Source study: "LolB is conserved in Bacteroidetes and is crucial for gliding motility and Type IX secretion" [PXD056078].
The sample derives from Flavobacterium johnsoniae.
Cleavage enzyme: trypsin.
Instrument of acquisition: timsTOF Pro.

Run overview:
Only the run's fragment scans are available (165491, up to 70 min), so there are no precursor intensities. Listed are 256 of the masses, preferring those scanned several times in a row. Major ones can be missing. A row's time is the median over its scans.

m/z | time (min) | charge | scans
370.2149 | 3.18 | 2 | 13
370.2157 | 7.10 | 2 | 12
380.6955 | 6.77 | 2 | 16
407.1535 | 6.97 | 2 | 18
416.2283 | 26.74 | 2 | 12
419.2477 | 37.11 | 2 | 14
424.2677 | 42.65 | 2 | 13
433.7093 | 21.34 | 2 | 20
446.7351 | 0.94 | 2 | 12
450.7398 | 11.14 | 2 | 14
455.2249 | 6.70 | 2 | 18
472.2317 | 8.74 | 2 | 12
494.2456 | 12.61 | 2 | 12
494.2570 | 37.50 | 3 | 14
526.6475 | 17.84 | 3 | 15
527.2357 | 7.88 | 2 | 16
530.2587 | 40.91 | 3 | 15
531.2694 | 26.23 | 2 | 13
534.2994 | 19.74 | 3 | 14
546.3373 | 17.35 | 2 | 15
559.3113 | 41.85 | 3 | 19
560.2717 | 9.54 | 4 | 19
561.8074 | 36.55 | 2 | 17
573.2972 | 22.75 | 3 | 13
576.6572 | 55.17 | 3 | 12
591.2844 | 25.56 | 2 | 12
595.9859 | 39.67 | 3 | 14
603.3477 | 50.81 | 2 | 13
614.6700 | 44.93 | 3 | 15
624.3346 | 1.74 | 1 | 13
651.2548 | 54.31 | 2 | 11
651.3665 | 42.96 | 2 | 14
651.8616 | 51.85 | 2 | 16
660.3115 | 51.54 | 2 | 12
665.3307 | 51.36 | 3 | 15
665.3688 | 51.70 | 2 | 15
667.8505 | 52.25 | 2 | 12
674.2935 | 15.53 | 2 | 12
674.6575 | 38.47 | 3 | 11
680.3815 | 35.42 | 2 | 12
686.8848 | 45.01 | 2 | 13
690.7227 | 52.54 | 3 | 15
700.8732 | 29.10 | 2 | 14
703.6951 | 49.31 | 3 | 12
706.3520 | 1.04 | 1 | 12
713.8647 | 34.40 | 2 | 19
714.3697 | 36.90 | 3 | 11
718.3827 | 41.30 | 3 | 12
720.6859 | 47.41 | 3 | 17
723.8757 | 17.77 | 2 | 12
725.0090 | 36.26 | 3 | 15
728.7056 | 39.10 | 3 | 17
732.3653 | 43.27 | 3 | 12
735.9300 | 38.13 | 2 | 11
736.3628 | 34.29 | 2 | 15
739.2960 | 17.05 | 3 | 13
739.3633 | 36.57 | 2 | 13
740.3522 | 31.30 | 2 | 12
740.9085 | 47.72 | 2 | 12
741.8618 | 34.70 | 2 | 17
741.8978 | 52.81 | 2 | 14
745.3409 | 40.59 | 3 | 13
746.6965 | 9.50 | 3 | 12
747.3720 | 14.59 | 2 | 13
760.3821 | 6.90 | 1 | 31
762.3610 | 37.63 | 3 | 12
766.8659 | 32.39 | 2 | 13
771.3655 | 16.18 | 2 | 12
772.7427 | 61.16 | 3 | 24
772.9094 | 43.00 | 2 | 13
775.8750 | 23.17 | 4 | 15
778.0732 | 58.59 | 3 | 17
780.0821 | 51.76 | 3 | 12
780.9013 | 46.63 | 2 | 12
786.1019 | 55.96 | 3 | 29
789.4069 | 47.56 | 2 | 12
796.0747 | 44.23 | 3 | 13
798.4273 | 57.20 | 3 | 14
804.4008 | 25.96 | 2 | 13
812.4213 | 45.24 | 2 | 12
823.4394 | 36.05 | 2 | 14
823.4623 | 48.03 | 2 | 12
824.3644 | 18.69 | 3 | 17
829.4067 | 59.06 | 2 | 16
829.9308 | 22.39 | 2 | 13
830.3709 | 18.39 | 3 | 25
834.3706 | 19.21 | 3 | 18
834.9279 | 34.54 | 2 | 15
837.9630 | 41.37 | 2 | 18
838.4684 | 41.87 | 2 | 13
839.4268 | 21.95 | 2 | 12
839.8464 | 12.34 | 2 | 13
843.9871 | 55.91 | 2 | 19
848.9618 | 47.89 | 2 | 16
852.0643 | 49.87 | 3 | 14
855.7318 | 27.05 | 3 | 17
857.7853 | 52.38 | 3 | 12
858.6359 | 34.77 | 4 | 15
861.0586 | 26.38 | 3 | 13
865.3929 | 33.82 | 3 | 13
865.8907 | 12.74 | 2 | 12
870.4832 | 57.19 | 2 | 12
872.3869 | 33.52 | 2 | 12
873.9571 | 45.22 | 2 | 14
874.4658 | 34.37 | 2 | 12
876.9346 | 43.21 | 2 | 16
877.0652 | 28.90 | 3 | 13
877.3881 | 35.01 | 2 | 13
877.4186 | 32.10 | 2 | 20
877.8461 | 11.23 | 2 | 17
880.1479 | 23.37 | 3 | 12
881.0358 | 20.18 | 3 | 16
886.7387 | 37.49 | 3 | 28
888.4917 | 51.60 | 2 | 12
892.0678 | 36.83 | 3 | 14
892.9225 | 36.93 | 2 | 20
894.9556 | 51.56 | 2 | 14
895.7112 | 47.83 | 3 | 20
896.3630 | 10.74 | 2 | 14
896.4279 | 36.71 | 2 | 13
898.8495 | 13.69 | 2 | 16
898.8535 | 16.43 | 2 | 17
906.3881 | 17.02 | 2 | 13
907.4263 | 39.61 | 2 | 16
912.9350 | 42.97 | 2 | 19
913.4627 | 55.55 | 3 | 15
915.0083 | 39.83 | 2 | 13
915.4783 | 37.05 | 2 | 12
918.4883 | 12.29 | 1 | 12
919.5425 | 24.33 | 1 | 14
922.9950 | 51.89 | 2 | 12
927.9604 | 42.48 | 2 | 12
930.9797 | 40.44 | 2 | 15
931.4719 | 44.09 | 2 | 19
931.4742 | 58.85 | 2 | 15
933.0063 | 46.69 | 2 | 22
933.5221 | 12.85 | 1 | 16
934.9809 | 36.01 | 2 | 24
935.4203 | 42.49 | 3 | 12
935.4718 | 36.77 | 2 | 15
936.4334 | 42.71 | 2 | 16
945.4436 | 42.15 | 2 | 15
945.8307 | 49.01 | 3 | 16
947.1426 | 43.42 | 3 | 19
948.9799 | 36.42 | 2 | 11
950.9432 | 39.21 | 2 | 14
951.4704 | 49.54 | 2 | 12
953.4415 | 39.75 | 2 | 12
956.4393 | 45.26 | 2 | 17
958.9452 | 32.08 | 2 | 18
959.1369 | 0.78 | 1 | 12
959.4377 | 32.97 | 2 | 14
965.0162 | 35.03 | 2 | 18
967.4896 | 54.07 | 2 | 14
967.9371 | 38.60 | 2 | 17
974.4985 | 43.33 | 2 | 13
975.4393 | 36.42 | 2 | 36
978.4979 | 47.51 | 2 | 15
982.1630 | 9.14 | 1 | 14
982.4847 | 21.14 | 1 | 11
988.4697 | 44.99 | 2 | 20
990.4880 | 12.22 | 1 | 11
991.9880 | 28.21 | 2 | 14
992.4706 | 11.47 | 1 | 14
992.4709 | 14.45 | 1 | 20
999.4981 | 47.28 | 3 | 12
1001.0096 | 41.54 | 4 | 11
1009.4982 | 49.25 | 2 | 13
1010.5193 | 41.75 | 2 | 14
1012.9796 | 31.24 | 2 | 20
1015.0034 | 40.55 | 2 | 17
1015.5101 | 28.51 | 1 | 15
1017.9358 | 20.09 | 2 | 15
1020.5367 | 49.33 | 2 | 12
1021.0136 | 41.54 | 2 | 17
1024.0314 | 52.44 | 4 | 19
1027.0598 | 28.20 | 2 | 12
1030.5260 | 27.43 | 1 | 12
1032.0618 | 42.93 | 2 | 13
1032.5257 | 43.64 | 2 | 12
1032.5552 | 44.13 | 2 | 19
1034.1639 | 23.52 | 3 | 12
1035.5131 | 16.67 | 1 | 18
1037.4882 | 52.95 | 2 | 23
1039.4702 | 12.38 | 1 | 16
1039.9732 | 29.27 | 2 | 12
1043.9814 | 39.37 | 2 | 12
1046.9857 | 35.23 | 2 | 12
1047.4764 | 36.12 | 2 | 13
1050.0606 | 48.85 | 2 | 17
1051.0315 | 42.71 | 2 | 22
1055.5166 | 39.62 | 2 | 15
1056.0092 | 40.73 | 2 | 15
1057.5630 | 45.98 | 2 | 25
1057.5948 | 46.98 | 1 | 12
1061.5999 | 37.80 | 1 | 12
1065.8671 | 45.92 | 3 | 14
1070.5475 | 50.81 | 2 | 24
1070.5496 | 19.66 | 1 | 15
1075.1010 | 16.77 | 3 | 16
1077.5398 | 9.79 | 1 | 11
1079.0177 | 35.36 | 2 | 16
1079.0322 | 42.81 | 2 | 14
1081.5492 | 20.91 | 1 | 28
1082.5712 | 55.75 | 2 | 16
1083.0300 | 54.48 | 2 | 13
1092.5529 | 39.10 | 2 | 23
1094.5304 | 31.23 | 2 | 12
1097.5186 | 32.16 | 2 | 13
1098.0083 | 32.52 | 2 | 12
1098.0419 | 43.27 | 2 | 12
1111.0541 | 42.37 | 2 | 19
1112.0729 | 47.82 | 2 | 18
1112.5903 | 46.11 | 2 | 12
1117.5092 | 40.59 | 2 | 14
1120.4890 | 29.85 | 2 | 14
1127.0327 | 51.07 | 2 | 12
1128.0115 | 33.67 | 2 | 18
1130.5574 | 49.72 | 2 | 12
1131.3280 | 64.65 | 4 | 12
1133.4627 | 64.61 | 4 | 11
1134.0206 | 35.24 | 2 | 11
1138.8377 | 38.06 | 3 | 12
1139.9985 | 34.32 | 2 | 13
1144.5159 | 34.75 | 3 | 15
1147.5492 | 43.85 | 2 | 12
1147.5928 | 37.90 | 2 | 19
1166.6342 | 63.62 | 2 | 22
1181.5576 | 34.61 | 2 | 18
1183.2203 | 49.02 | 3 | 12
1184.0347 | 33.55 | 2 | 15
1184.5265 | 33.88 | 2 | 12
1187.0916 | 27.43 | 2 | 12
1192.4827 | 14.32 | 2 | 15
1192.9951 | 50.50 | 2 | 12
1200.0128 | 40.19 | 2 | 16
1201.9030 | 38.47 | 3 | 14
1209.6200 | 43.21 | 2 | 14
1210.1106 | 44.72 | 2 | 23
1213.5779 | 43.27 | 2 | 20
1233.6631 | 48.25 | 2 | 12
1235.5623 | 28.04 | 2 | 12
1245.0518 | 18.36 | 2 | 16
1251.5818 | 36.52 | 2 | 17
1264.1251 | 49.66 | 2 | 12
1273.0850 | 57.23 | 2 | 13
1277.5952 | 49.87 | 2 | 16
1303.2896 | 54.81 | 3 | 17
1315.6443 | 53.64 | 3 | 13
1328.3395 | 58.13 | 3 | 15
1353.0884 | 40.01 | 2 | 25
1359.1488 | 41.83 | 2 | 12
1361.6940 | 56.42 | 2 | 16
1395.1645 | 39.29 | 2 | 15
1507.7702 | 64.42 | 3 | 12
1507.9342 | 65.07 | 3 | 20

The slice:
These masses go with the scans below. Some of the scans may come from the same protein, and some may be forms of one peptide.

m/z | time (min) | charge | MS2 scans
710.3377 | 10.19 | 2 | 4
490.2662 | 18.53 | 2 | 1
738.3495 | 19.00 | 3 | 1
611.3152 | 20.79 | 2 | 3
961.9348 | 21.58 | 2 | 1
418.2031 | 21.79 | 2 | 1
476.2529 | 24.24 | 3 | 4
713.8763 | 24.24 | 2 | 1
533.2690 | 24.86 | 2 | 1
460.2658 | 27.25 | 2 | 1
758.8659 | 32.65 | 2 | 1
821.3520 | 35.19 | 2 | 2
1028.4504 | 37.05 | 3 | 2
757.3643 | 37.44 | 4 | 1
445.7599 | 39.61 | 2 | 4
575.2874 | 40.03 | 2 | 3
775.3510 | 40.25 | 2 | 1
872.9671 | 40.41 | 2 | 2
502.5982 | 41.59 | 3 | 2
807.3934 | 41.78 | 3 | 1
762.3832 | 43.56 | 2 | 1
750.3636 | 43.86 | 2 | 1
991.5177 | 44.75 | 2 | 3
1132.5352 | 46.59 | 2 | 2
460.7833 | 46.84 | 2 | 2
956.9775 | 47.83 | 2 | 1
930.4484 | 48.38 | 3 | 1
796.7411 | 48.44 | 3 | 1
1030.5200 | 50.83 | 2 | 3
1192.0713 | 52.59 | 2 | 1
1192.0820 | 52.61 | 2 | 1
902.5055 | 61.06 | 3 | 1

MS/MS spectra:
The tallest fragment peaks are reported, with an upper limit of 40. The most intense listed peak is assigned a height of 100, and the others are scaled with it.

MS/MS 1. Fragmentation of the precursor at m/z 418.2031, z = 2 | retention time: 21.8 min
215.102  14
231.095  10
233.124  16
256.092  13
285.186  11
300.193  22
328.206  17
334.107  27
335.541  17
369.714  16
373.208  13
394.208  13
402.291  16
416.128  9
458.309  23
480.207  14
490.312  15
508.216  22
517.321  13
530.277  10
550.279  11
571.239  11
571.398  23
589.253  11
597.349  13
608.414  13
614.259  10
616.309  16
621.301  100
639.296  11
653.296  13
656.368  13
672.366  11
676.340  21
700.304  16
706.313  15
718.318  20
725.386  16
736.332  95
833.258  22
Peaks accounted for: [(508.22, "y4"), (621.30, "y5"), (736.33, "y6"), (215.10, "b2"), (718.32, "y6-H2O"), (300.19, "a3"), (334.11, "internal SMD")]
Top candidate: VDLSMDR
Estimated probability: 95%
From: Protein involved in gliding motility SprA (SAMN05444388_101261, A0A1M5G5I4)

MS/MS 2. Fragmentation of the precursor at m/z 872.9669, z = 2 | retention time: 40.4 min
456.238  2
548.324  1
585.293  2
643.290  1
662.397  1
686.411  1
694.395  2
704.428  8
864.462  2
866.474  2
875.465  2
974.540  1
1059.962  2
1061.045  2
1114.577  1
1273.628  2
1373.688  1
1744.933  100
Peaks accounted for: [(704.43, "y5"), (694.40, "y12 2+"), (643.29, "b6"), (864.46, "prec-NH3 2+"), (1744.93, "prec")]
Top candidate: EVEVEGIGLDPLYRR
Estimated probability: 60%
From: Protein involved in gliding motility SprA (SAMN05444388_101261, A0A1M5G5I4), if the peptide is right

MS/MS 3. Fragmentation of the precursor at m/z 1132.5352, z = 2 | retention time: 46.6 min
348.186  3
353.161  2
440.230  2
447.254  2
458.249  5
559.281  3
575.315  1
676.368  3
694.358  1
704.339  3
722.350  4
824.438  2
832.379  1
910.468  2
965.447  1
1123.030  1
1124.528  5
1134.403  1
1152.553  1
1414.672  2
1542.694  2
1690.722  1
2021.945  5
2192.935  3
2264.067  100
Peaks accounted for: [(348.19, "y3"), (447.25, "y4"), (575.32, "y5"), (676.37, "y6"), (910.47, "y8"), (1152.55, "y10"), (1414.67, "y12"), (1542.69, "y13"), (559.28, "b5"), (722.35, "b6"), (965.45, "b8"), (440.23, "b4-H2O"), (704.34, "b6-H2O"), (694.36, "a6"), (2264.07, "prec")]
Top candidate: GWLTTYQDFNQSFTQVSNK
Estimated probability: 99%
From: Protein involved in gliding motility SprA (SAMN05444388_101261, A0A1M5G5I4)

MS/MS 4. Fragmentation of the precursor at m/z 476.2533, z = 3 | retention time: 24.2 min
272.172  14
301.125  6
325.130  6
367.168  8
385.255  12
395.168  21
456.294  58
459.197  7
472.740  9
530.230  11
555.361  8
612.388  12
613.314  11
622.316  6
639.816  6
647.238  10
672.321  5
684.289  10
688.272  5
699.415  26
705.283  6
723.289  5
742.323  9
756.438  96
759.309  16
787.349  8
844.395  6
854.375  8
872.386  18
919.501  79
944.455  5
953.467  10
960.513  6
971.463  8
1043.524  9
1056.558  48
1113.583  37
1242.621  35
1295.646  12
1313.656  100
Peaks accounted for: [(272.17, "y2"), (385.26, "y3"), (456.29, "y4"), (555.36, "y5"), (612.39, "y6"), (699.42, "y7"), (756.44, "y8"), (919.50, "y9"), (1056.56, "y10"), (1113.58, "y11"), (1242.62, "y12"), (1313.66, "y13"), (872.39, "b9"), (971.46, "b10"), (1295.65, "y13-H2O"), (854.38, "b9-H2O"), (844.40, "a9"), (395.17, "internal AEGH")]
Top candidate: LAEGHYGSGVAIPR
Estimated probability: 99%
From: Protein involved in gliding motility SprA (SAMN05444388_101261, A0A1M5G5I4)

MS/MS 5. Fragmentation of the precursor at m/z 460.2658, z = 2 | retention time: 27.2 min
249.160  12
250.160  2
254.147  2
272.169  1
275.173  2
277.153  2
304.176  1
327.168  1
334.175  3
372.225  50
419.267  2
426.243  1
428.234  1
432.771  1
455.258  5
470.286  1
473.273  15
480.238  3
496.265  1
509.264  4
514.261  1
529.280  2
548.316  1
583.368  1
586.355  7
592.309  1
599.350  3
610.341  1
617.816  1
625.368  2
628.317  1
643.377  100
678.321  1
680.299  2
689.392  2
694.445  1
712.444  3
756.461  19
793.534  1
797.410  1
Peaks accounted for: [(275.17, "y3"), (372.23, "y4"), (473.27, "y5"), (586.36, "y6"), (643.38, "y7"), (756.46, "y8"), (277.15, "b2"), (334.18, "b3"), (548.32, "b5"), (455.26, "y5-H2O"), (625.37, "y7-H2O"), (249.16, "a2"), (327.17, "internal TPGA")]
Top candidate: YLGLTPGAK
Estimated probability: 99%
From: Protein involved in gliding motility SprA (SAMN05444388_101261, A0A1M5G5I4)

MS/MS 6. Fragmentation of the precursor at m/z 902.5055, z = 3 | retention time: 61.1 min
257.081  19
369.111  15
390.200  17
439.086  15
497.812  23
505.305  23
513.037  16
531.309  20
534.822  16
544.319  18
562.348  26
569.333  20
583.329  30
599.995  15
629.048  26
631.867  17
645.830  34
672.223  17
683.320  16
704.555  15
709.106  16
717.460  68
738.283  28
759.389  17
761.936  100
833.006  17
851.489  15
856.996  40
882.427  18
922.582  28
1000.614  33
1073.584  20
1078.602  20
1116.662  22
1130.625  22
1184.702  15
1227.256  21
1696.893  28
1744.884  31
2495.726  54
Peaks accounted for: [(717.46, "y7"), (761.94, "y14 2+"), (1696.89, "y16"), (922.58, "b9"), (505.31, "b10 2+"), (1130.63, "y22-H2O 2+"), (583.33, "b12-H2O 2+"), (631.87, "b13-H2O 2+"), (1744.88, "b17-H2O")]
Top candidate: IVNTAKPVVSSSPFYDGLIGVLTSIK
Estimated probability: 60%
From: Protein involved in gliding motility SprA (SAMN05444388_101261, A0A1M5G5I4), if the peptide is right

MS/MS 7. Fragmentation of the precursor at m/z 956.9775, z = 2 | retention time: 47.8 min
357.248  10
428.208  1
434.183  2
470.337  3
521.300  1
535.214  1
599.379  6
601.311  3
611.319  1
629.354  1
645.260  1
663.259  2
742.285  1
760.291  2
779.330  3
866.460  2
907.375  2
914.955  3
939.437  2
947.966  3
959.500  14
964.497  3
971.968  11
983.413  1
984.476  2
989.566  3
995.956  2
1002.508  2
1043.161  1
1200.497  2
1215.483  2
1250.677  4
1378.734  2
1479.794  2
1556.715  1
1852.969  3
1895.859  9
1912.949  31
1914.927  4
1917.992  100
Peaks accounted for: [(357.25, "y3"), (470.34, "y4"), (599.38, "y5"), (989.57, "y8"), (1250.68, "y10"), (1378.73, "y11"), (1479.79, "y12"), (535.21, "b5"), (1215.48, "b10"), (1556.72, "b13"), (645.26, "b6-H2O"), (760.29, "b7-NH3"), (907.38, "b8-NH3"), (947.97, "prec-H2O 2+"), (1912.95, "prec")]
Top candidate: GNDFTQNFYQVEIPLK
Estimated probability: 99%
From: Protein involved in gliding motility SprA (SAMN05444388_101261, A0A1M5G5I4)

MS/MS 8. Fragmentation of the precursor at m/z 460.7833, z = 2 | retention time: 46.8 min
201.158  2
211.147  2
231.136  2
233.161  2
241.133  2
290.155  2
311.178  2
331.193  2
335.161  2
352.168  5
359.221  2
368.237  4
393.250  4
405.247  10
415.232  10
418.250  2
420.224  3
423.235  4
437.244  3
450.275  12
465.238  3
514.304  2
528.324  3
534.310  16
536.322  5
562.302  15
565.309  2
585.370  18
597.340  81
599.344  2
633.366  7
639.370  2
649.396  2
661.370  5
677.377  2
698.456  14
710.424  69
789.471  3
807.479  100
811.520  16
Peaks accounted for: [(393.25, "y3"), (450.28, "y4"), (597.34, "y5"), (710.42, "y6"), (807.48, "y7"), (211.15, "b2"), (528.32, "b5"), (352.17, "internal FGF"), (415.23, "internal PIFG"), (562.30, "internal PIFGF"), (661.37, "internal PIFGFV")]
Top candidate: IPIFGFVK
Estimated probability: 99%
From: Protein involved in gliding motility SprA (SAMN05444388_101261, A0A1M5G5I4)

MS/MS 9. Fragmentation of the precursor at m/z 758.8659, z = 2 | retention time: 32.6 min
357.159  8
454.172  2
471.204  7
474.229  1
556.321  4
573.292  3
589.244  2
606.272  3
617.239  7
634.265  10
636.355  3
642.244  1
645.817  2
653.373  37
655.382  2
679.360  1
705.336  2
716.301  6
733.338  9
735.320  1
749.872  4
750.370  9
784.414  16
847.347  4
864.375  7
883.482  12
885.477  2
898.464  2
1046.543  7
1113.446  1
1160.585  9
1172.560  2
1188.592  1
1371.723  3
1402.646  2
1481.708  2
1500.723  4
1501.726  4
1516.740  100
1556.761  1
Peaks accounted for: [(556.32, "y5"), (653.37, "y6"), (784.41, "y7"), (883.48, "y8"), (1046.54, "y9"), (1160.59, "y10"), (357.16, "b3"), (471.20, "b4"), (634.27, "b5"), (733.34, "b6"), (864.38, "b7"), (454.17, "b4-NH3"), (617.24, "b5-NH3"), (716.30, "b6-NH3"), (847.35, "b7-NH3"), (606.27, "a5"), (705.34, "a6"), (749.87, "prec-H2O 2+"), (1516.74, "prec")]
Top candidate: C[+57.0215]PVNYVMPPGVQR
Estimated probability: 90%
From: Protein involved in gliding motility SprA (SAMN05444388_101261, A0A1M5G5I4)

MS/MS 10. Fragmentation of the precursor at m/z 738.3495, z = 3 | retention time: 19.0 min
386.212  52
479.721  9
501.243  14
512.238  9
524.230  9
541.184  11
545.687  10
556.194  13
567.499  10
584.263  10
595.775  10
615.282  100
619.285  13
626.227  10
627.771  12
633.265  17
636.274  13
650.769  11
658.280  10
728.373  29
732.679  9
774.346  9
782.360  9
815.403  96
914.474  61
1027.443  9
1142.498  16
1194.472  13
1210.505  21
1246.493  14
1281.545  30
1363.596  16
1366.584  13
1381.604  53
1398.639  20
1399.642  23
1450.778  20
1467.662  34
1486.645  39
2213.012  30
Peaks accounted for: [(386.21, "y3"), (501.24, "y4"), (615.28, "y5"), (728.37, "y6"), (815.40, "y7"), (914.47, "y8"), (1027.44, "b9"), (1398.64, "b13"), (1210.51, "b11-H2O"), (1281.55, "b12-H2O"), (1381.60, "b13-NH3"), (1467.66, "b14-H2O"), (732.68, "prec-NH3 3+"), (1399.64, "b13 M+1")]
Top candidate: YKNYNGTEGNSAVSINDPNR
Estimated probability: 90%
From: Protein involved in gliding motility SprA (SAMN05444388_101261, A0A1M5G5I4)

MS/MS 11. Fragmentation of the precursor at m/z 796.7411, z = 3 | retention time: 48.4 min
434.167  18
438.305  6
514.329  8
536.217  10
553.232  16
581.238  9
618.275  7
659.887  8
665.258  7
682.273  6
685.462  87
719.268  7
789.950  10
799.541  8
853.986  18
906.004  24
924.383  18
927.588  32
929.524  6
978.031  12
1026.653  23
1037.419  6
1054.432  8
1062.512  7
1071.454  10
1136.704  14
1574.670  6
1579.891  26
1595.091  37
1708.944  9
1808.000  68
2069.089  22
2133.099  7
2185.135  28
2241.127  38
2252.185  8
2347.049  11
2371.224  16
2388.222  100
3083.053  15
Peaks accounted for: [(685.46, "y6"), (927.59, "y8"), (1026.65, "y9"), (789.95, "y13 2+"), (853.99, "y14 2+"), (1808.00, "y15"), (978.03, "y16 2+"), (2241.13, "y19"), (434.17, "b4"), (581.24, "b5"), (682.27, "b6"), (924.38, "b8"), (1071.45, "b9"), (1136.70, "y10-H2O"), (665.26, "b6-NH3"), (1054.43, "b9-NH3"), (1062.51, "b18-NH3 2+"), (2388.22, "prec"), (438.31, "internal PLKV")]
Top candidate: FGNDFTQNFYQVEIPLKVTK
Estimated probability: 99%
From: Protein involved in gliding motility SprA (SAMN05444388_101261, A0A1M5G5I4)

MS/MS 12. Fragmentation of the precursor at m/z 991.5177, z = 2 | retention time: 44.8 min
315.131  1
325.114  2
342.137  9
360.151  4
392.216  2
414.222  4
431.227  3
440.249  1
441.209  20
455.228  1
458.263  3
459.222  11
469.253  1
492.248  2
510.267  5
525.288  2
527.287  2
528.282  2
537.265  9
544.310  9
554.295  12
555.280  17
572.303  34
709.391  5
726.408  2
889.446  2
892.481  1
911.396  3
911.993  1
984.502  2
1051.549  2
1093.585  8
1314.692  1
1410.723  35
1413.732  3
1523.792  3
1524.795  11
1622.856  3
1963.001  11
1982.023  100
Peaks accounted for: [(392.22, "y4"), (709.39, "y7"), (1093.59, "y11"), (1410.72, "y14"), (1523.79, "y15"), (1622.86, "y16"), (360.15, "b4"), (459.22, "b5"), (572.30, "b6"), (889.45, "b9"), (342.14, "b4-H2O"), (441.21, "b5-H2O"), (554.30, "b6-H2O"), (555.28, "b6-NH3"), (431.23, "a5"), (544.31, "a6"), (1982.02, "prec")]
Top candidate: NSGTVLPGYTPSVGFLGTSK
Estimated probability: 90%
From: Protein involved in gliding motility SprA (SAMN05444388_101261, A0A1M5G5I4)

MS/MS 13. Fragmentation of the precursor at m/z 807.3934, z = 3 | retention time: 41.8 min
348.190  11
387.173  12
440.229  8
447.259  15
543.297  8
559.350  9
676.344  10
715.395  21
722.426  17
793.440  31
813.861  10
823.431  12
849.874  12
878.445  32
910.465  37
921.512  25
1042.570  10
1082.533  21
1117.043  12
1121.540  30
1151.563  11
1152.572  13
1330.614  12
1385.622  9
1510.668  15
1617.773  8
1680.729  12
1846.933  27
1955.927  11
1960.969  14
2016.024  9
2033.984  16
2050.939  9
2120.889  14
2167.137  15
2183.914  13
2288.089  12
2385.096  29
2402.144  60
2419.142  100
Relative to scan 3, the neutral mass is about 156.10 Da heavier. Shared peaks include that scan's y3, y4, y8 and y10. Moved by the same mass: that scan's b5 to 715.40 (b6 here), b6 to 878.45 (b7 here), b8 to 1121.54 (b9 here).
Peaks accounted for: [(348.19, "y3"), (447.26, "y4"), (823.43, "y7"), (910.47, "y8"), (1152.57, "y10"), (715.40, "b6"), (878.45, "b7"), (1121.54, "b9"), (1955.93, "b16-H2O")]
Top candidate: RGWLTTYQDFNQSFTQVSNK
Estimated probability: 90%
From: Protein involved in gliding motility SprA (SAMN05444388_101261, A0A1M5G5I4)

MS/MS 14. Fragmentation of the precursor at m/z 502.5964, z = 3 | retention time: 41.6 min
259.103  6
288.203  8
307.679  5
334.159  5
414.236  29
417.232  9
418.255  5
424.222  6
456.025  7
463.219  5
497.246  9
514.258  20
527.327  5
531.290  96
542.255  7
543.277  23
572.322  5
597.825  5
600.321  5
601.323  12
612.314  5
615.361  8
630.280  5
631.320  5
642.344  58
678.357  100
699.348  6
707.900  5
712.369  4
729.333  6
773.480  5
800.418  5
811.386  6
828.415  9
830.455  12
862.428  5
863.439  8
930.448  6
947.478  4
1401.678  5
Peaks accounted for: [(288.20, "y2"), (531.29, "y4"), (678.36, "y5"), (414.24, "b4"), (543.28, "b5"), (642.34, "b6"), (828.42, "b7"), (514.26, "y4-NH3"), (811.39, "b7-NH3")]
Top candidate: DIKGEVWFNELR
Estimated probability: 99%
From: Protein involved in gliding motility SprA (SAMN05444388_101261, A0A1M5G5I4)

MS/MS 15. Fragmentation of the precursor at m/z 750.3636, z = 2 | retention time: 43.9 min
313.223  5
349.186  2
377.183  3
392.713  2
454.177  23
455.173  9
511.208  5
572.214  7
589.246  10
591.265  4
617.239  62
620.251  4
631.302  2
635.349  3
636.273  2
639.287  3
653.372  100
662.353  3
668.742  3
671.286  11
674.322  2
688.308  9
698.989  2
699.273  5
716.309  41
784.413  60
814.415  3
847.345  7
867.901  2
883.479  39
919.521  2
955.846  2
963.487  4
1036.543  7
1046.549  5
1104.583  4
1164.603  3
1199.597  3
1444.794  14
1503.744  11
Peaks accounted for: [(653.37, "y6"), (784.41, "y7"), (392.71, "y7 2+"), (883.48, "y8"), (1046.55, "y9"), (454.18, "b4"), (617.24, "b5"), (716.31, "b6"), (847.35, "b7"), (699.27, "b6-NH3"), (589.25, "a5"), (688.31, "a6"), (377.18, "internal VNY")]
Top candidate: C[+39.9949]PVNYVMPPGVQR
Estimated probability: 35%
From: Protein involved in gliding motility SprA (SAMN05444388_101261, A0A1M5G5I4), if the peptide is right

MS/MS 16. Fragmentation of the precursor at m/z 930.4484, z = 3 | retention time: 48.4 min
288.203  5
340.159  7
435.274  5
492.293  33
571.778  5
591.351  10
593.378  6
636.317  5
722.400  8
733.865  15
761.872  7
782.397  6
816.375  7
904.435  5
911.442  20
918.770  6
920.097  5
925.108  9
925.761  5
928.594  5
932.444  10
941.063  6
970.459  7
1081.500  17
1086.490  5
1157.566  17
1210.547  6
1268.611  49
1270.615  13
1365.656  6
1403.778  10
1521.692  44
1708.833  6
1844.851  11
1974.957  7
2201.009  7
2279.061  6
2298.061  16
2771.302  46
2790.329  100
Peaks accounted for: [(288.20, "y2"), (435.27, "y3"), (492.29, "y4"), (591.35, "y5"), (722.40, "y6"), (1081.50, "y9"), (1210.55, "y10"), (816.38, "b7"), (1268.61, "b11"), (1365.66, "b12"), (733.87, "b13 2+"), (1708.83, "b15"), (2298.06, "b20"), (911.44, "b8-H2O"), (340.16, "internal PNQ")]
Top candidate: MFLHAESLPNQPTLEDDEMVGFIR
Estimated probability: 90%
From: Protein involved in gliding motility SprA (SAMN05444388_101261, A0A1M5G5I4)

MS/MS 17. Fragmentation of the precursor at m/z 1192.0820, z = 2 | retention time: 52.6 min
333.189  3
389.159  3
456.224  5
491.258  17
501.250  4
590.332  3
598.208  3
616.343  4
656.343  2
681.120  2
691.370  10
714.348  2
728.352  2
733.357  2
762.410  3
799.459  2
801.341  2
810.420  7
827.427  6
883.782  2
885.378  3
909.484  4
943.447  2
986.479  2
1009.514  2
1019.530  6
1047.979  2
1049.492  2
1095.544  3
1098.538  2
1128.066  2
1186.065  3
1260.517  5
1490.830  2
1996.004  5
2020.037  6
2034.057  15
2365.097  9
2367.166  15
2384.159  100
Peaks accounted for: [(333.19, "y3"), (491.26, "y5"), (590.33, "y6"), (691.37, "y7"), (762.41, "y8"), (909.48, "y9"), (1095.54, "y11"), (1996.00, "y19"), (501.25, "b6"), (810.42, "b9-NH3")]
Top candidate: GGMAAILNVDTNMADFATVSATGR
Estimated probability: 90%
From: Protein involved in gliding motility SprA (SAMN05444388_101261, A0A1M5G5I4)

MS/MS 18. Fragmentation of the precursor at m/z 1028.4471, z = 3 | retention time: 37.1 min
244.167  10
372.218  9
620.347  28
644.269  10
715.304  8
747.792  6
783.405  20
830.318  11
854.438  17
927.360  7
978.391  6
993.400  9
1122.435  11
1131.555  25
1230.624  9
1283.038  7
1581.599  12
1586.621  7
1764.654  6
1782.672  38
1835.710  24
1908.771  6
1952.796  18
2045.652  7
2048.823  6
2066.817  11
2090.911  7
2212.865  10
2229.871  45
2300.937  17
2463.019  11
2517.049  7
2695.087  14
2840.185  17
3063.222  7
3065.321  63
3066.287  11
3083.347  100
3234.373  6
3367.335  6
Peaks accounted for: [(244.17, "y2"), (372.22, "y3"), (620.35, "y5"), (783.41, "y6"), (854.44, "y7"), (1131.56, "y9"), (1230.62, "y10"), (2090.91, "y18"), (644.27, "b5"), (715.30, "b6"), (830.32, "b7"), (993.40, "b8"), (1122.44, "b9"), (747.79, "b12 2+"), (1581.60, "b13"), (1782.67, "b15"), (927.36, "b16 2+"), (1952.80, "b17"), (2066.82, "b18"), (2229.87, "b19"), (2300.94, "b20"), (1283.04, "b22 2+"), (2840.19, "b24"), (1764.65, "b15-H2O"), (1835.71, "b16-H2O"), (2048.82, "b18-H2O"), (2212.87, "b19-NH3"), (2695.09, "b23-NH3")]
Top candidate: HDYEVADYEDEQSNSAVNYAYTFQPK
Estimated probability: 99%
From: Protein involved in gliding motility SprA (SAMN05444388_101261, A0A1M5G5I4)

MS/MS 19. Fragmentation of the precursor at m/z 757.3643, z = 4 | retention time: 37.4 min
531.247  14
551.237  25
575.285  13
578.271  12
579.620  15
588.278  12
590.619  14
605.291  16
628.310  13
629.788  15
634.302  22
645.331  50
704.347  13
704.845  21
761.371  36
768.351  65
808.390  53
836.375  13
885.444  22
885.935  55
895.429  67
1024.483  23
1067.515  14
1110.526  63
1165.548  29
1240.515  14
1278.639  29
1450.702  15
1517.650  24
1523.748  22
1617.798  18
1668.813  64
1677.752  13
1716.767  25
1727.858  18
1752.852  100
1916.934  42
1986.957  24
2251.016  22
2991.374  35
Peaks accounted for: [(645.33, "y5"), (808.39, "y6"), (895.43, "y7"), (1110.53, "y9"), (1165.55, "b10"), (1278.64, "b11"), (704.35, "b12 2+"), (761.37, "b13 2+"), (1668.81, "b14"), (885.44, "b15 2+"), (590.62, "b15 3+"), (1916.93, "b16"), (628.31, "y5-NH3"), (1752.85, "b15-NH3"), (1986.96, "b17-NH3"), (704.85, "b12 2+ M+1")]
Top candidate: APEQKPHVYDIENFTFSQSYNQVER
Estimated probability: 90%
From: Protein involved in gliding motility SprA (SAMN05444388_101261, A0A1M5G5I4)

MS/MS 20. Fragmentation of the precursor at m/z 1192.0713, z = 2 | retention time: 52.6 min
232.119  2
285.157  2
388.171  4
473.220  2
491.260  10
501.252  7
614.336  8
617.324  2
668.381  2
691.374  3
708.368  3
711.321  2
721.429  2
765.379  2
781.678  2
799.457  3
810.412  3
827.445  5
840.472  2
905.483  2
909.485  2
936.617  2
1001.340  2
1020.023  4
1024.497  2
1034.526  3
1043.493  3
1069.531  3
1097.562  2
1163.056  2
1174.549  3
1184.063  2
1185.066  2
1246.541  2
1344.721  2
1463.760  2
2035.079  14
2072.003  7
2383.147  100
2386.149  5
Same precursor as scan 17 and at about the same time. Shared peaks include scan 17's b6, y5, y7 and y9.
Peaks accounted for: [(491.26, "y5"), (691.37, "y7"), (909.49, "y9"), (1024.50, "y10"), (1069.53, "y21 2+"), (388.17, "b5"), (501.25, "b6"), (614.34, "b7"), (827.45, "b9"), (810.41, "b9-NH3"), (799.46, "a9"), (2383.15, "prec")]
Top candidate: GGMAAILNVDTNMADFATVSATGR
Estimated probability: 90%
From: Protein involved in gliding motility SprA (SAMN05444388_101261, A0A1M5G5I4)

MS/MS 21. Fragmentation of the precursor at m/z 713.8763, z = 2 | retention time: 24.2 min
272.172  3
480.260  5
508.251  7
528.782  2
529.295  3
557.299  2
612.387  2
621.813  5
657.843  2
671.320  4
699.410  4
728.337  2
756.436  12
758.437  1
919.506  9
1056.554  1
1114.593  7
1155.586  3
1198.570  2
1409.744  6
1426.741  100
Same neutral mass as scan 4, in a different charge state and at about the same time. The peaks in common include scan 4's y2, y6, y7, y8, y9 and y10.
Peaks accounted for: [(272.17, "y2"), (612.39, "y6"), (699.41, "y7"), (756.44, "y8"), (919.51, "y9"), (1056.55, "y10"), (528.78, "y10 2+"), (557.30, "y11 2+"), (621.81, "y12 2+"), (508.25, "b5"), (671.32, "b6"), (728.34, "b7"), (1155.59, "b12"), (480.26, "a5"), (1426.74, "prec")]
Top candidate: LAEGHYGSGVAIPR
Estimated probability: 99%
From: Protein involved in gliding motility SprA (SAMN05444388_101261, A0A1M5G5I4)

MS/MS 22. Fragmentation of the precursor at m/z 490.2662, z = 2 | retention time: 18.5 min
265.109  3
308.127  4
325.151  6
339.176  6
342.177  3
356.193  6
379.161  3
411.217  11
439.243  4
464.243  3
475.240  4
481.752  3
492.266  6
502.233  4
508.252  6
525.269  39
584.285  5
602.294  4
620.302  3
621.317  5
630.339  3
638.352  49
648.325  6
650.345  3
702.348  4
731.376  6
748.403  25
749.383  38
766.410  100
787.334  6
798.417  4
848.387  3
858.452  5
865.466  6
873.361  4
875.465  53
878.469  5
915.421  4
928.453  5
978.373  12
Peaks accounted for: [(411.22, "y3"), (525.27, "y4"), (638.35, "y5"), (766.41, "y6"), (865.47, "y7"), (342.18, "b3"), (621.32, "y5-NH3"), (748.40, "y6-H2O"), (749.38, "y6-NH3"), (325.15, "b3-NH3"), (481.75, "prec-NH3 2+"), (356.19, "internal QIN"), (379.16, "internal NYT")]
Top candidate: NVQINYTK
Estimated probability: 99%
From: Protein involved in gliding motility SprA (SAMN05444388_101261, A0A1M5G5I4)

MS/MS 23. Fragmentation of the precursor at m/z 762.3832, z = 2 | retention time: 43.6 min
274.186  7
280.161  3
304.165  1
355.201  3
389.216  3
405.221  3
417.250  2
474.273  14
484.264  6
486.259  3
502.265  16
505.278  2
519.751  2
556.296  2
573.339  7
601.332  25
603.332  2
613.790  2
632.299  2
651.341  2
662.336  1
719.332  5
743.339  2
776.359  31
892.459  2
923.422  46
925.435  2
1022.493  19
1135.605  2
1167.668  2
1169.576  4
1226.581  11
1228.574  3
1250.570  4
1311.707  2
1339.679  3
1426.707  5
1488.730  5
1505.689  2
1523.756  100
Peaks accounted for: [(274.19, "y2"), (389.22, "y3"), (632.30, "y5"), (719.33, "y6"), (776.36, "y7"), (923.42, "y8"), (1022.49, "y9"), (1169.58, "y10"), (1226.58, "y11"), (613.79, "y11 2+"), (1339.68, "y12"), (1426.71, "y13"), (355.20, "b4"), (502.27, "b5"), (601.33, "b6"), (892.46, "b9"), (1250.57, "b12"), (280.16, "b3-H2O"), (484.26, "b5-H2O"), (474.27, "a5"), (573.34, "a6"), (1523.76, "prec"), (304.17, "internal GFV"), (417.25, "internal LGFV")]
Top candidate: PSLGFVFGSQDDVR
Estimated probability: 99%
From: Protein involved in gliding motility SprA (SAMN05444388_101261, A0A1M5G5I4)

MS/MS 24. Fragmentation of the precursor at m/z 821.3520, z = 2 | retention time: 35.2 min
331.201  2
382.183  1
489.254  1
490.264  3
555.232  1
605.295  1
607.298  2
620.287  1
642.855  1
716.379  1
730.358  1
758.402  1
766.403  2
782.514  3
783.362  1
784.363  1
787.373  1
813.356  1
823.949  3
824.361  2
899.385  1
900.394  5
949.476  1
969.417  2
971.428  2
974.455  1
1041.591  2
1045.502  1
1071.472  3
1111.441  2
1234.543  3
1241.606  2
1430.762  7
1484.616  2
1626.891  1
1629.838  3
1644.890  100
Peaks accounted for: [(489.25, "y3"), (620.29, "y4"), (783.36, "y5"), (969.42, "y7")]
Top candidate: ASYSYTADYMWQR
Estimated probability: 90%
From: Protein involved in gliding motility SprA (SAMN05444388_101261, A0A1M5G5I4)

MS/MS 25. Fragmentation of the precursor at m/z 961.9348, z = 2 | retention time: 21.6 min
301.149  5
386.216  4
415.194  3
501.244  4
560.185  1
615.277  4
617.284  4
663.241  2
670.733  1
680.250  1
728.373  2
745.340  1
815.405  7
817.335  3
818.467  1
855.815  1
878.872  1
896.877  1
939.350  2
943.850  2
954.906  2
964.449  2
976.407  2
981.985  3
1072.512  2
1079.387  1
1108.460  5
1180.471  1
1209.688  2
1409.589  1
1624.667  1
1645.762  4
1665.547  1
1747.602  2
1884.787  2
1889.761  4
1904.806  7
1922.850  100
Relative to scan 10, the neutral mass is about 290.17 Da lighter. Shared peaks include that scan's y3, y4, y6 and y7. Moved by the same mass: scan 10's b13 to 1108.46 (b11 here).
Peaks accounted for: [(386.22, "y3"), (501.24, "y4"), (728.37, "y6"), (815.41, "y7"), (1645.76, "y16"), (680.25, "b6"), (1108.46, "b11"), (1922.85, "prec")]
Top candidate: NYN[+0.9840]GTEGNSAVSINDPNR
Estimated probability: 80%
From: Protein involved in gliding motility SprA (SAMN05444388_101261, A0A1M5G5I4), if the peptide is right

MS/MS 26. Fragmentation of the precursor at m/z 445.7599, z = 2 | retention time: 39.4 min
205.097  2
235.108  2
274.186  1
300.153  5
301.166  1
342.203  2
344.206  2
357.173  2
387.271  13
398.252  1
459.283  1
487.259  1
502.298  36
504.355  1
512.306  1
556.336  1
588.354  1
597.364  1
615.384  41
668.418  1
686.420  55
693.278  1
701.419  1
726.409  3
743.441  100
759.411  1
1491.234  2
Peaks accounted for: [(274.19, "y2"), (387.27, "y3"), (502.30, "y4"), (615.38, "y5"), (686.42, "y6"), (743.44, "y7"), (205.10, "b2"), (726.41, "y7-NH3"), (300.15, "internal ALD"), (342.20, "internal LDL")]
Top candidate: FGALDLVR
Estimated probability: 99%
From: Protein involved in gliding motility SprA (SAMN05444388_101261, A0A1M5G5I4)

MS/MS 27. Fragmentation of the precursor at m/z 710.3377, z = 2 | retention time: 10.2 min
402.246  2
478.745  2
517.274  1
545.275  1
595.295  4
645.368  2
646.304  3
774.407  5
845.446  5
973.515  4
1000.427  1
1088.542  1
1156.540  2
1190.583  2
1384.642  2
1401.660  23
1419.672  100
Peaks accounted for: [(402.25, "y3"), (517.27, "y4"), (645.37, "y5"), (774.41, "y6"), (845.45, "y7"), (973.52, "y8"), (1088.54, "y9"), (595.30, "y10 2+"), (478.75, "y8-NH3 2+"), (1000.43, "b9-H2O"), (1419.67, "prec")]
Top candidate: ETTDQAEKDNIR
Estimated probability: 99%
From: Protein involved in gliding motility SprA (SAMN05444388_101261, A0A1M5G5I4)

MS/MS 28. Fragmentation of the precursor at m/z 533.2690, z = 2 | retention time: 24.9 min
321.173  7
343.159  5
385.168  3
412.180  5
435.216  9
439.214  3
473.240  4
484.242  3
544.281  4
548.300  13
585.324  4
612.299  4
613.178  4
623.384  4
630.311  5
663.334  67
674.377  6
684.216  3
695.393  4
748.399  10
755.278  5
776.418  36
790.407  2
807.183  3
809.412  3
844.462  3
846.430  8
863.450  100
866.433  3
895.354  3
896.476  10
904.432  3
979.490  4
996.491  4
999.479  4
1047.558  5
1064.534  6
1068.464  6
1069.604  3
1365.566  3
Peaks accounted for: [(321.17, "y3"), (435.22, "y4"), (548.30, "y5"), (663.33, "y6"), (776.42, "y7"), (863.45, "y8"), (846.43, "y8-NH3"), (343.16, "internal DIN")]
Top candidate: AMSIDINSSK
Estimated probability: 99%
From: Protein involved in gliding motility SprA (SAMN05444388_101261, A0A1M5G5I4)

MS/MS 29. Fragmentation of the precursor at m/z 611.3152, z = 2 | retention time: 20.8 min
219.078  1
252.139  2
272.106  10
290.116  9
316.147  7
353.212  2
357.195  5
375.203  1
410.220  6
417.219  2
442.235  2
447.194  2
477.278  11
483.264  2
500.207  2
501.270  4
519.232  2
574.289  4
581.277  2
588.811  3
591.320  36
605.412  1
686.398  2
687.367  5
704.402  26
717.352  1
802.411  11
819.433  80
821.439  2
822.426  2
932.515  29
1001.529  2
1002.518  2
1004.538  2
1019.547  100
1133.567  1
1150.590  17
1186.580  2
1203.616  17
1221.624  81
Compared with scan 28, this peptide measures about 156.09 Da heavier. Moved by the same mass: that scan's y4 to 591.32 (y5 here), y5 to 704.40 (y6 here), y6 to 819.43 (y7 here), y7 to 932.52 (y8 here), y8 to 1019.55 (y9 here).
Peaks accounted for: [(477.28, "y4"), (591.32, "y5"), (704.40, "y6"), (819.43, "y7"), (410.22, "y7 2+"), (932.52, "y8"), (1019.55, "y9"), (1150.59, "y10"), (290.12, "b3"), (574.29, "y5-NH3"), (686.40, "y6-H2O"), (802.41, "y7-NH3"), (1001.53, "y9-H2O"), (1002.52, "y9-NH3"), (501.27, "y9-H2O 2+"), (1133.57, "y10-NH3"), (272.11, "b3-H2O"), (1221.62, "prec"), (219.08, "internal MS"), (447.19, "internal MSID")]
Top candidate: AMSIDINSSKR
Estimated probability: 99%
From: Protein involved in gliding motility SprA (SAMN05444388_101261, A0A1M5G5I4)

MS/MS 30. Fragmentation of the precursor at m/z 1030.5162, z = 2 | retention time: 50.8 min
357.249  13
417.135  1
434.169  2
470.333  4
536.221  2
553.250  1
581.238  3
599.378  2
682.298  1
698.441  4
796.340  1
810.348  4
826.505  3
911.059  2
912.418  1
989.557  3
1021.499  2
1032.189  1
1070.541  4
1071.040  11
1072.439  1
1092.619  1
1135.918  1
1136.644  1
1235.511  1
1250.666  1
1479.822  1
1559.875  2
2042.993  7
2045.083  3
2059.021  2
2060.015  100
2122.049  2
Relative to scan 7, this peptide measures about 147.08 Da heavier. The peaks in common include scan 7's y3, y4, y5, y8 and y10.
Peaks accounted for: [(357.25, "y3"), (470.33, "y4"), (599.38, "y5"), (698.44, "y6"), (826.51, "y7"), (989.56, "y8"), (1136.64, "y9"), (1250.67, "y10"), (434.17, "b4"), (581.24, "b5"), (810.35, "b7"), (417.14, "b4-NH3"), (1021.50, "prec-H2O 2+"), (2060.02, "prec")]
Top candidate: FGNDFTQNFYQVEIPLK
Estimated probability: 99%
From: Protein involved in gliding motility SprA (SAMN05444388_101261, A0A1M5G5I4)

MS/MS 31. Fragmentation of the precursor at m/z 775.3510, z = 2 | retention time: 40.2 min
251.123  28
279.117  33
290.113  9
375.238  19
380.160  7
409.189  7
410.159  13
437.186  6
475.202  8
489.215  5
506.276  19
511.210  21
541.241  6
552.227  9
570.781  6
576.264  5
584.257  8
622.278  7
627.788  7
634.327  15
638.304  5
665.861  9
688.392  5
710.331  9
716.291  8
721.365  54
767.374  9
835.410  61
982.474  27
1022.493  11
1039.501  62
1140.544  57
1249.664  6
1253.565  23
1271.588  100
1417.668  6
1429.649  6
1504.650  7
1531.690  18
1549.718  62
Peaks accounted for: [(375.24, "y3"), (506.28, "y4"), (634.33, "y5"), (721.37, "y6"), (835.41, "y7"), (982.47, "y8"), (1039.50, "y9"), (1140.54, "y10"), (570.78, "y10 2+"), (1271.59, "y11"), (279.12, "b2"), (410.16, "b3"), (511.21, "b4"), (1253.57, "y11-H2O"), (627.79, "y11-NH3 2+"), (251.12, "a2"), (437.19, "internal FMTG")]
Top candidate: MFMTGFNSQMTVR
Estimated probability: 99%
From: Protein involved in gliding motility SprA (SAMN05444388_101261, A0A1M5G5I4)

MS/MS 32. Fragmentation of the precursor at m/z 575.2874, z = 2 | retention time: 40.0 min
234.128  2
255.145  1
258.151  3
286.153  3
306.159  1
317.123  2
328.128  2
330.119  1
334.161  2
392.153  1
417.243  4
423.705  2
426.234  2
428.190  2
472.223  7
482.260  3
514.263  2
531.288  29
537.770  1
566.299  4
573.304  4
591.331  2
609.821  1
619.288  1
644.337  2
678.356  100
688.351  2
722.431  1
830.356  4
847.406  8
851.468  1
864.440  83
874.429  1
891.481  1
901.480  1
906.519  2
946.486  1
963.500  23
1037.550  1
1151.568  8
Peaks accounted for: [(417.24, "y3"), (531.29, "y4"), (678.36, "y5"), (864.44, "y6"), (963.50, "y7"), (482.26, "y7 2+"), (472.22, "b4"), (619.29, "b5"), (514.26, "y4-NH3"), (847.41, "y6-NH3"), (946.49, "y7-NH3"), (537.77, "y8-H2O 2+"), (286.15, "internal VW")]
Top candidate: GEVWFNELR
Estimated probability: 99%
From: Protein involved in gliding motility SprA (SAMN05444388_101261, A0A1M5G5I4)

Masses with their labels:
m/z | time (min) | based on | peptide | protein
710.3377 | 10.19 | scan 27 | ETTDQAEKDNIR | Protein involved in gliding motility SprA (A0A1M5G5I4)
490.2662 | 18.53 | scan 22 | NVQINYTK | Protein involved in gliding motility SprA (A0A1M5G5I4)
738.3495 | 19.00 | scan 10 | YKNYNGTEGNSAVSINDPNR | Protein involved in gliding motility SprA (A0A1M5G5I4)
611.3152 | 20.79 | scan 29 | AMSIDINSSKR | Protein involved in gliding motility SprA (A0A1M5G5I4)
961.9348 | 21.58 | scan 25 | NYN[+0.9840]GTEGNSAVSINDPNR (uncertain) | Protein involved in gliding motility SprA (A0A1M5G5I4), if the peptide is right
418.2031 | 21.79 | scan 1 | VDLSMDR | Protein involved in gliding motility SprA (A0A1M5G5I4)
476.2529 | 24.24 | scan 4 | LAEGHYGSGVAIPR | Protein involved in gliding motility SprA (A0A1M5G5I4)
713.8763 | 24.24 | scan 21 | LAEGHYGSGVAIPR | Protein involved in gliding motility SprA (A0A1M5G5I4)
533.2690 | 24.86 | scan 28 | AMSIDINSSK | Protein involved in gliding motility SprA (A0A1M5G5I4)
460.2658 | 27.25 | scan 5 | YLGLTPGAK | Protein involved in gliding motility SprA (A0A1M5G5I4)
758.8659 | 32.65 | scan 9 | C[+57.0215]PVNYVMPPGVQR | Protein involved in gliding motility SprA (A0A1M5G5I4)
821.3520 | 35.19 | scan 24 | ASYSYTADYMWQR | Protein involved in gliding motility SprA (A0A1M5G5I4)
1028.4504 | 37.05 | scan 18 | HDYEVADYEDEQSNSAVNYAYTFQPK | Protein involved in gliding motility SprA (A0A1M5G5I4)
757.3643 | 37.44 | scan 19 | APEQKPHVYDIENFTFSQSYNQVER | Protein involved in gliding motility SprA (A0A1M5G5I4)
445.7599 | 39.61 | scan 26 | FGALDLVR | Protein involved in gliding motility SprA (A0A1M5G5I4)
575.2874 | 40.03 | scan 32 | GEVWFNELR | Protein involved in gliding motility SprA (A0A1M5G5I4)
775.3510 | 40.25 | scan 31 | MFMTGFNSQMTVR | Protein involved in gliding motility SprA (A0A1M5G5I4)
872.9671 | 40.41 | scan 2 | EVEVEGIGLDPLYRR (uncertain) | Protein involved in gliding motility SprA (A0A1M5G5I4), if the peptide is right
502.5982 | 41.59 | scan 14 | DIKGEVWFNELR | Protein involved in gliding motility SprA (A0A1M5G5I4)
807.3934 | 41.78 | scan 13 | RGWLTTYQDFNQSFTQVSNK | Protein involved in gliding motility SprA (A0A1M5G5I4)
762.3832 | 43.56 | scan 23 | PSLGFVFGSQDDVR | Protein involved in gliding motility SprA (A0A1M5G5I4)
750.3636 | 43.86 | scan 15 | C[+39.9949]PVNYVMPPGVQR (only a guess) | Protein involved in gliding motility SprA (A0A1M5G5I4), if the peptide is right
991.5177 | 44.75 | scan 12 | NSGTVLPGYTPSVGFLGTSK | Protein involved in gliding motility SprA (A0A1M5G5I4)
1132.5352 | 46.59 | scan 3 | GWLTTYQDFNQSFTQVSNK | Protein involved in gliding motility SprA (A0A1M5G5I4)
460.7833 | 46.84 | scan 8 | IPIFGFVK | Protein involved in gliding motility SprA (A0A1M5G5I4)
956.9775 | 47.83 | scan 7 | GNDFTQNFYQVEIPLK | Protein involved in gliding motility SprA (A0A1M5G5I4)
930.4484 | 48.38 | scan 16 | MFLHAESLPNQPTLEDDEMVGFIR | Protein involved in gliding motility SprA (A0A1M5G5I4)
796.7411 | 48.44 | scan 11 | FGNDFTQNFYQVEIPLKVTK | Protein involved in gliding motility SprA (A0A1M5G5I4)
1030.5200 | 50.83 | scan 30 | FGNDFTQNFYQVEIPLK | Protein involved in gliding motility SprA (A0A1M5G5I4)
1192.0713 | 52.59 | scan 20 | GGMAAILNVDTNMADFATVSATGR | Protein involved in gliding motility SprA (A0A1M5G5I4)
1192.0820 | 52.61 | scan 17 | GGMAAILNVDTNMADFATVSATGR | Protein involved in gliding motility SprA (A0A1M5G5I4)
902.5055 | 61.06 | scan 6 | IVNTAKPVVSSSPFYDGLIGVLTSIK (uncertain) | Protein involved in gliding motility SprA (A0A1M5G5I4), if the peptide is right

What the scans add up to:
- Scans 1, 3, 4, 5, 7, 8, 9, 10, 11, 12, 13, 14, 16, 17, 18, 19, 20, 21, 22, 23, 24, 26, 27, 28, 29, 30, 31 and 32: 26 peptides of Protein involved in gliding motility SprA (SAMN05444388_101261, A0A1M5G5I4). These scans cover residues 1132-1151, 1241-1261, 1299-1311, 1361-1404, 1437-1447, 1498-1509, 1517-1540, 1614-1625, 1647-1697, 1834-1854, 1896-1904, 1947-1988, 1994-2013, 2029-2035 and 2101-2114 of its 2403 residues. Scans 2, 6, 15 and 25 may belong here too.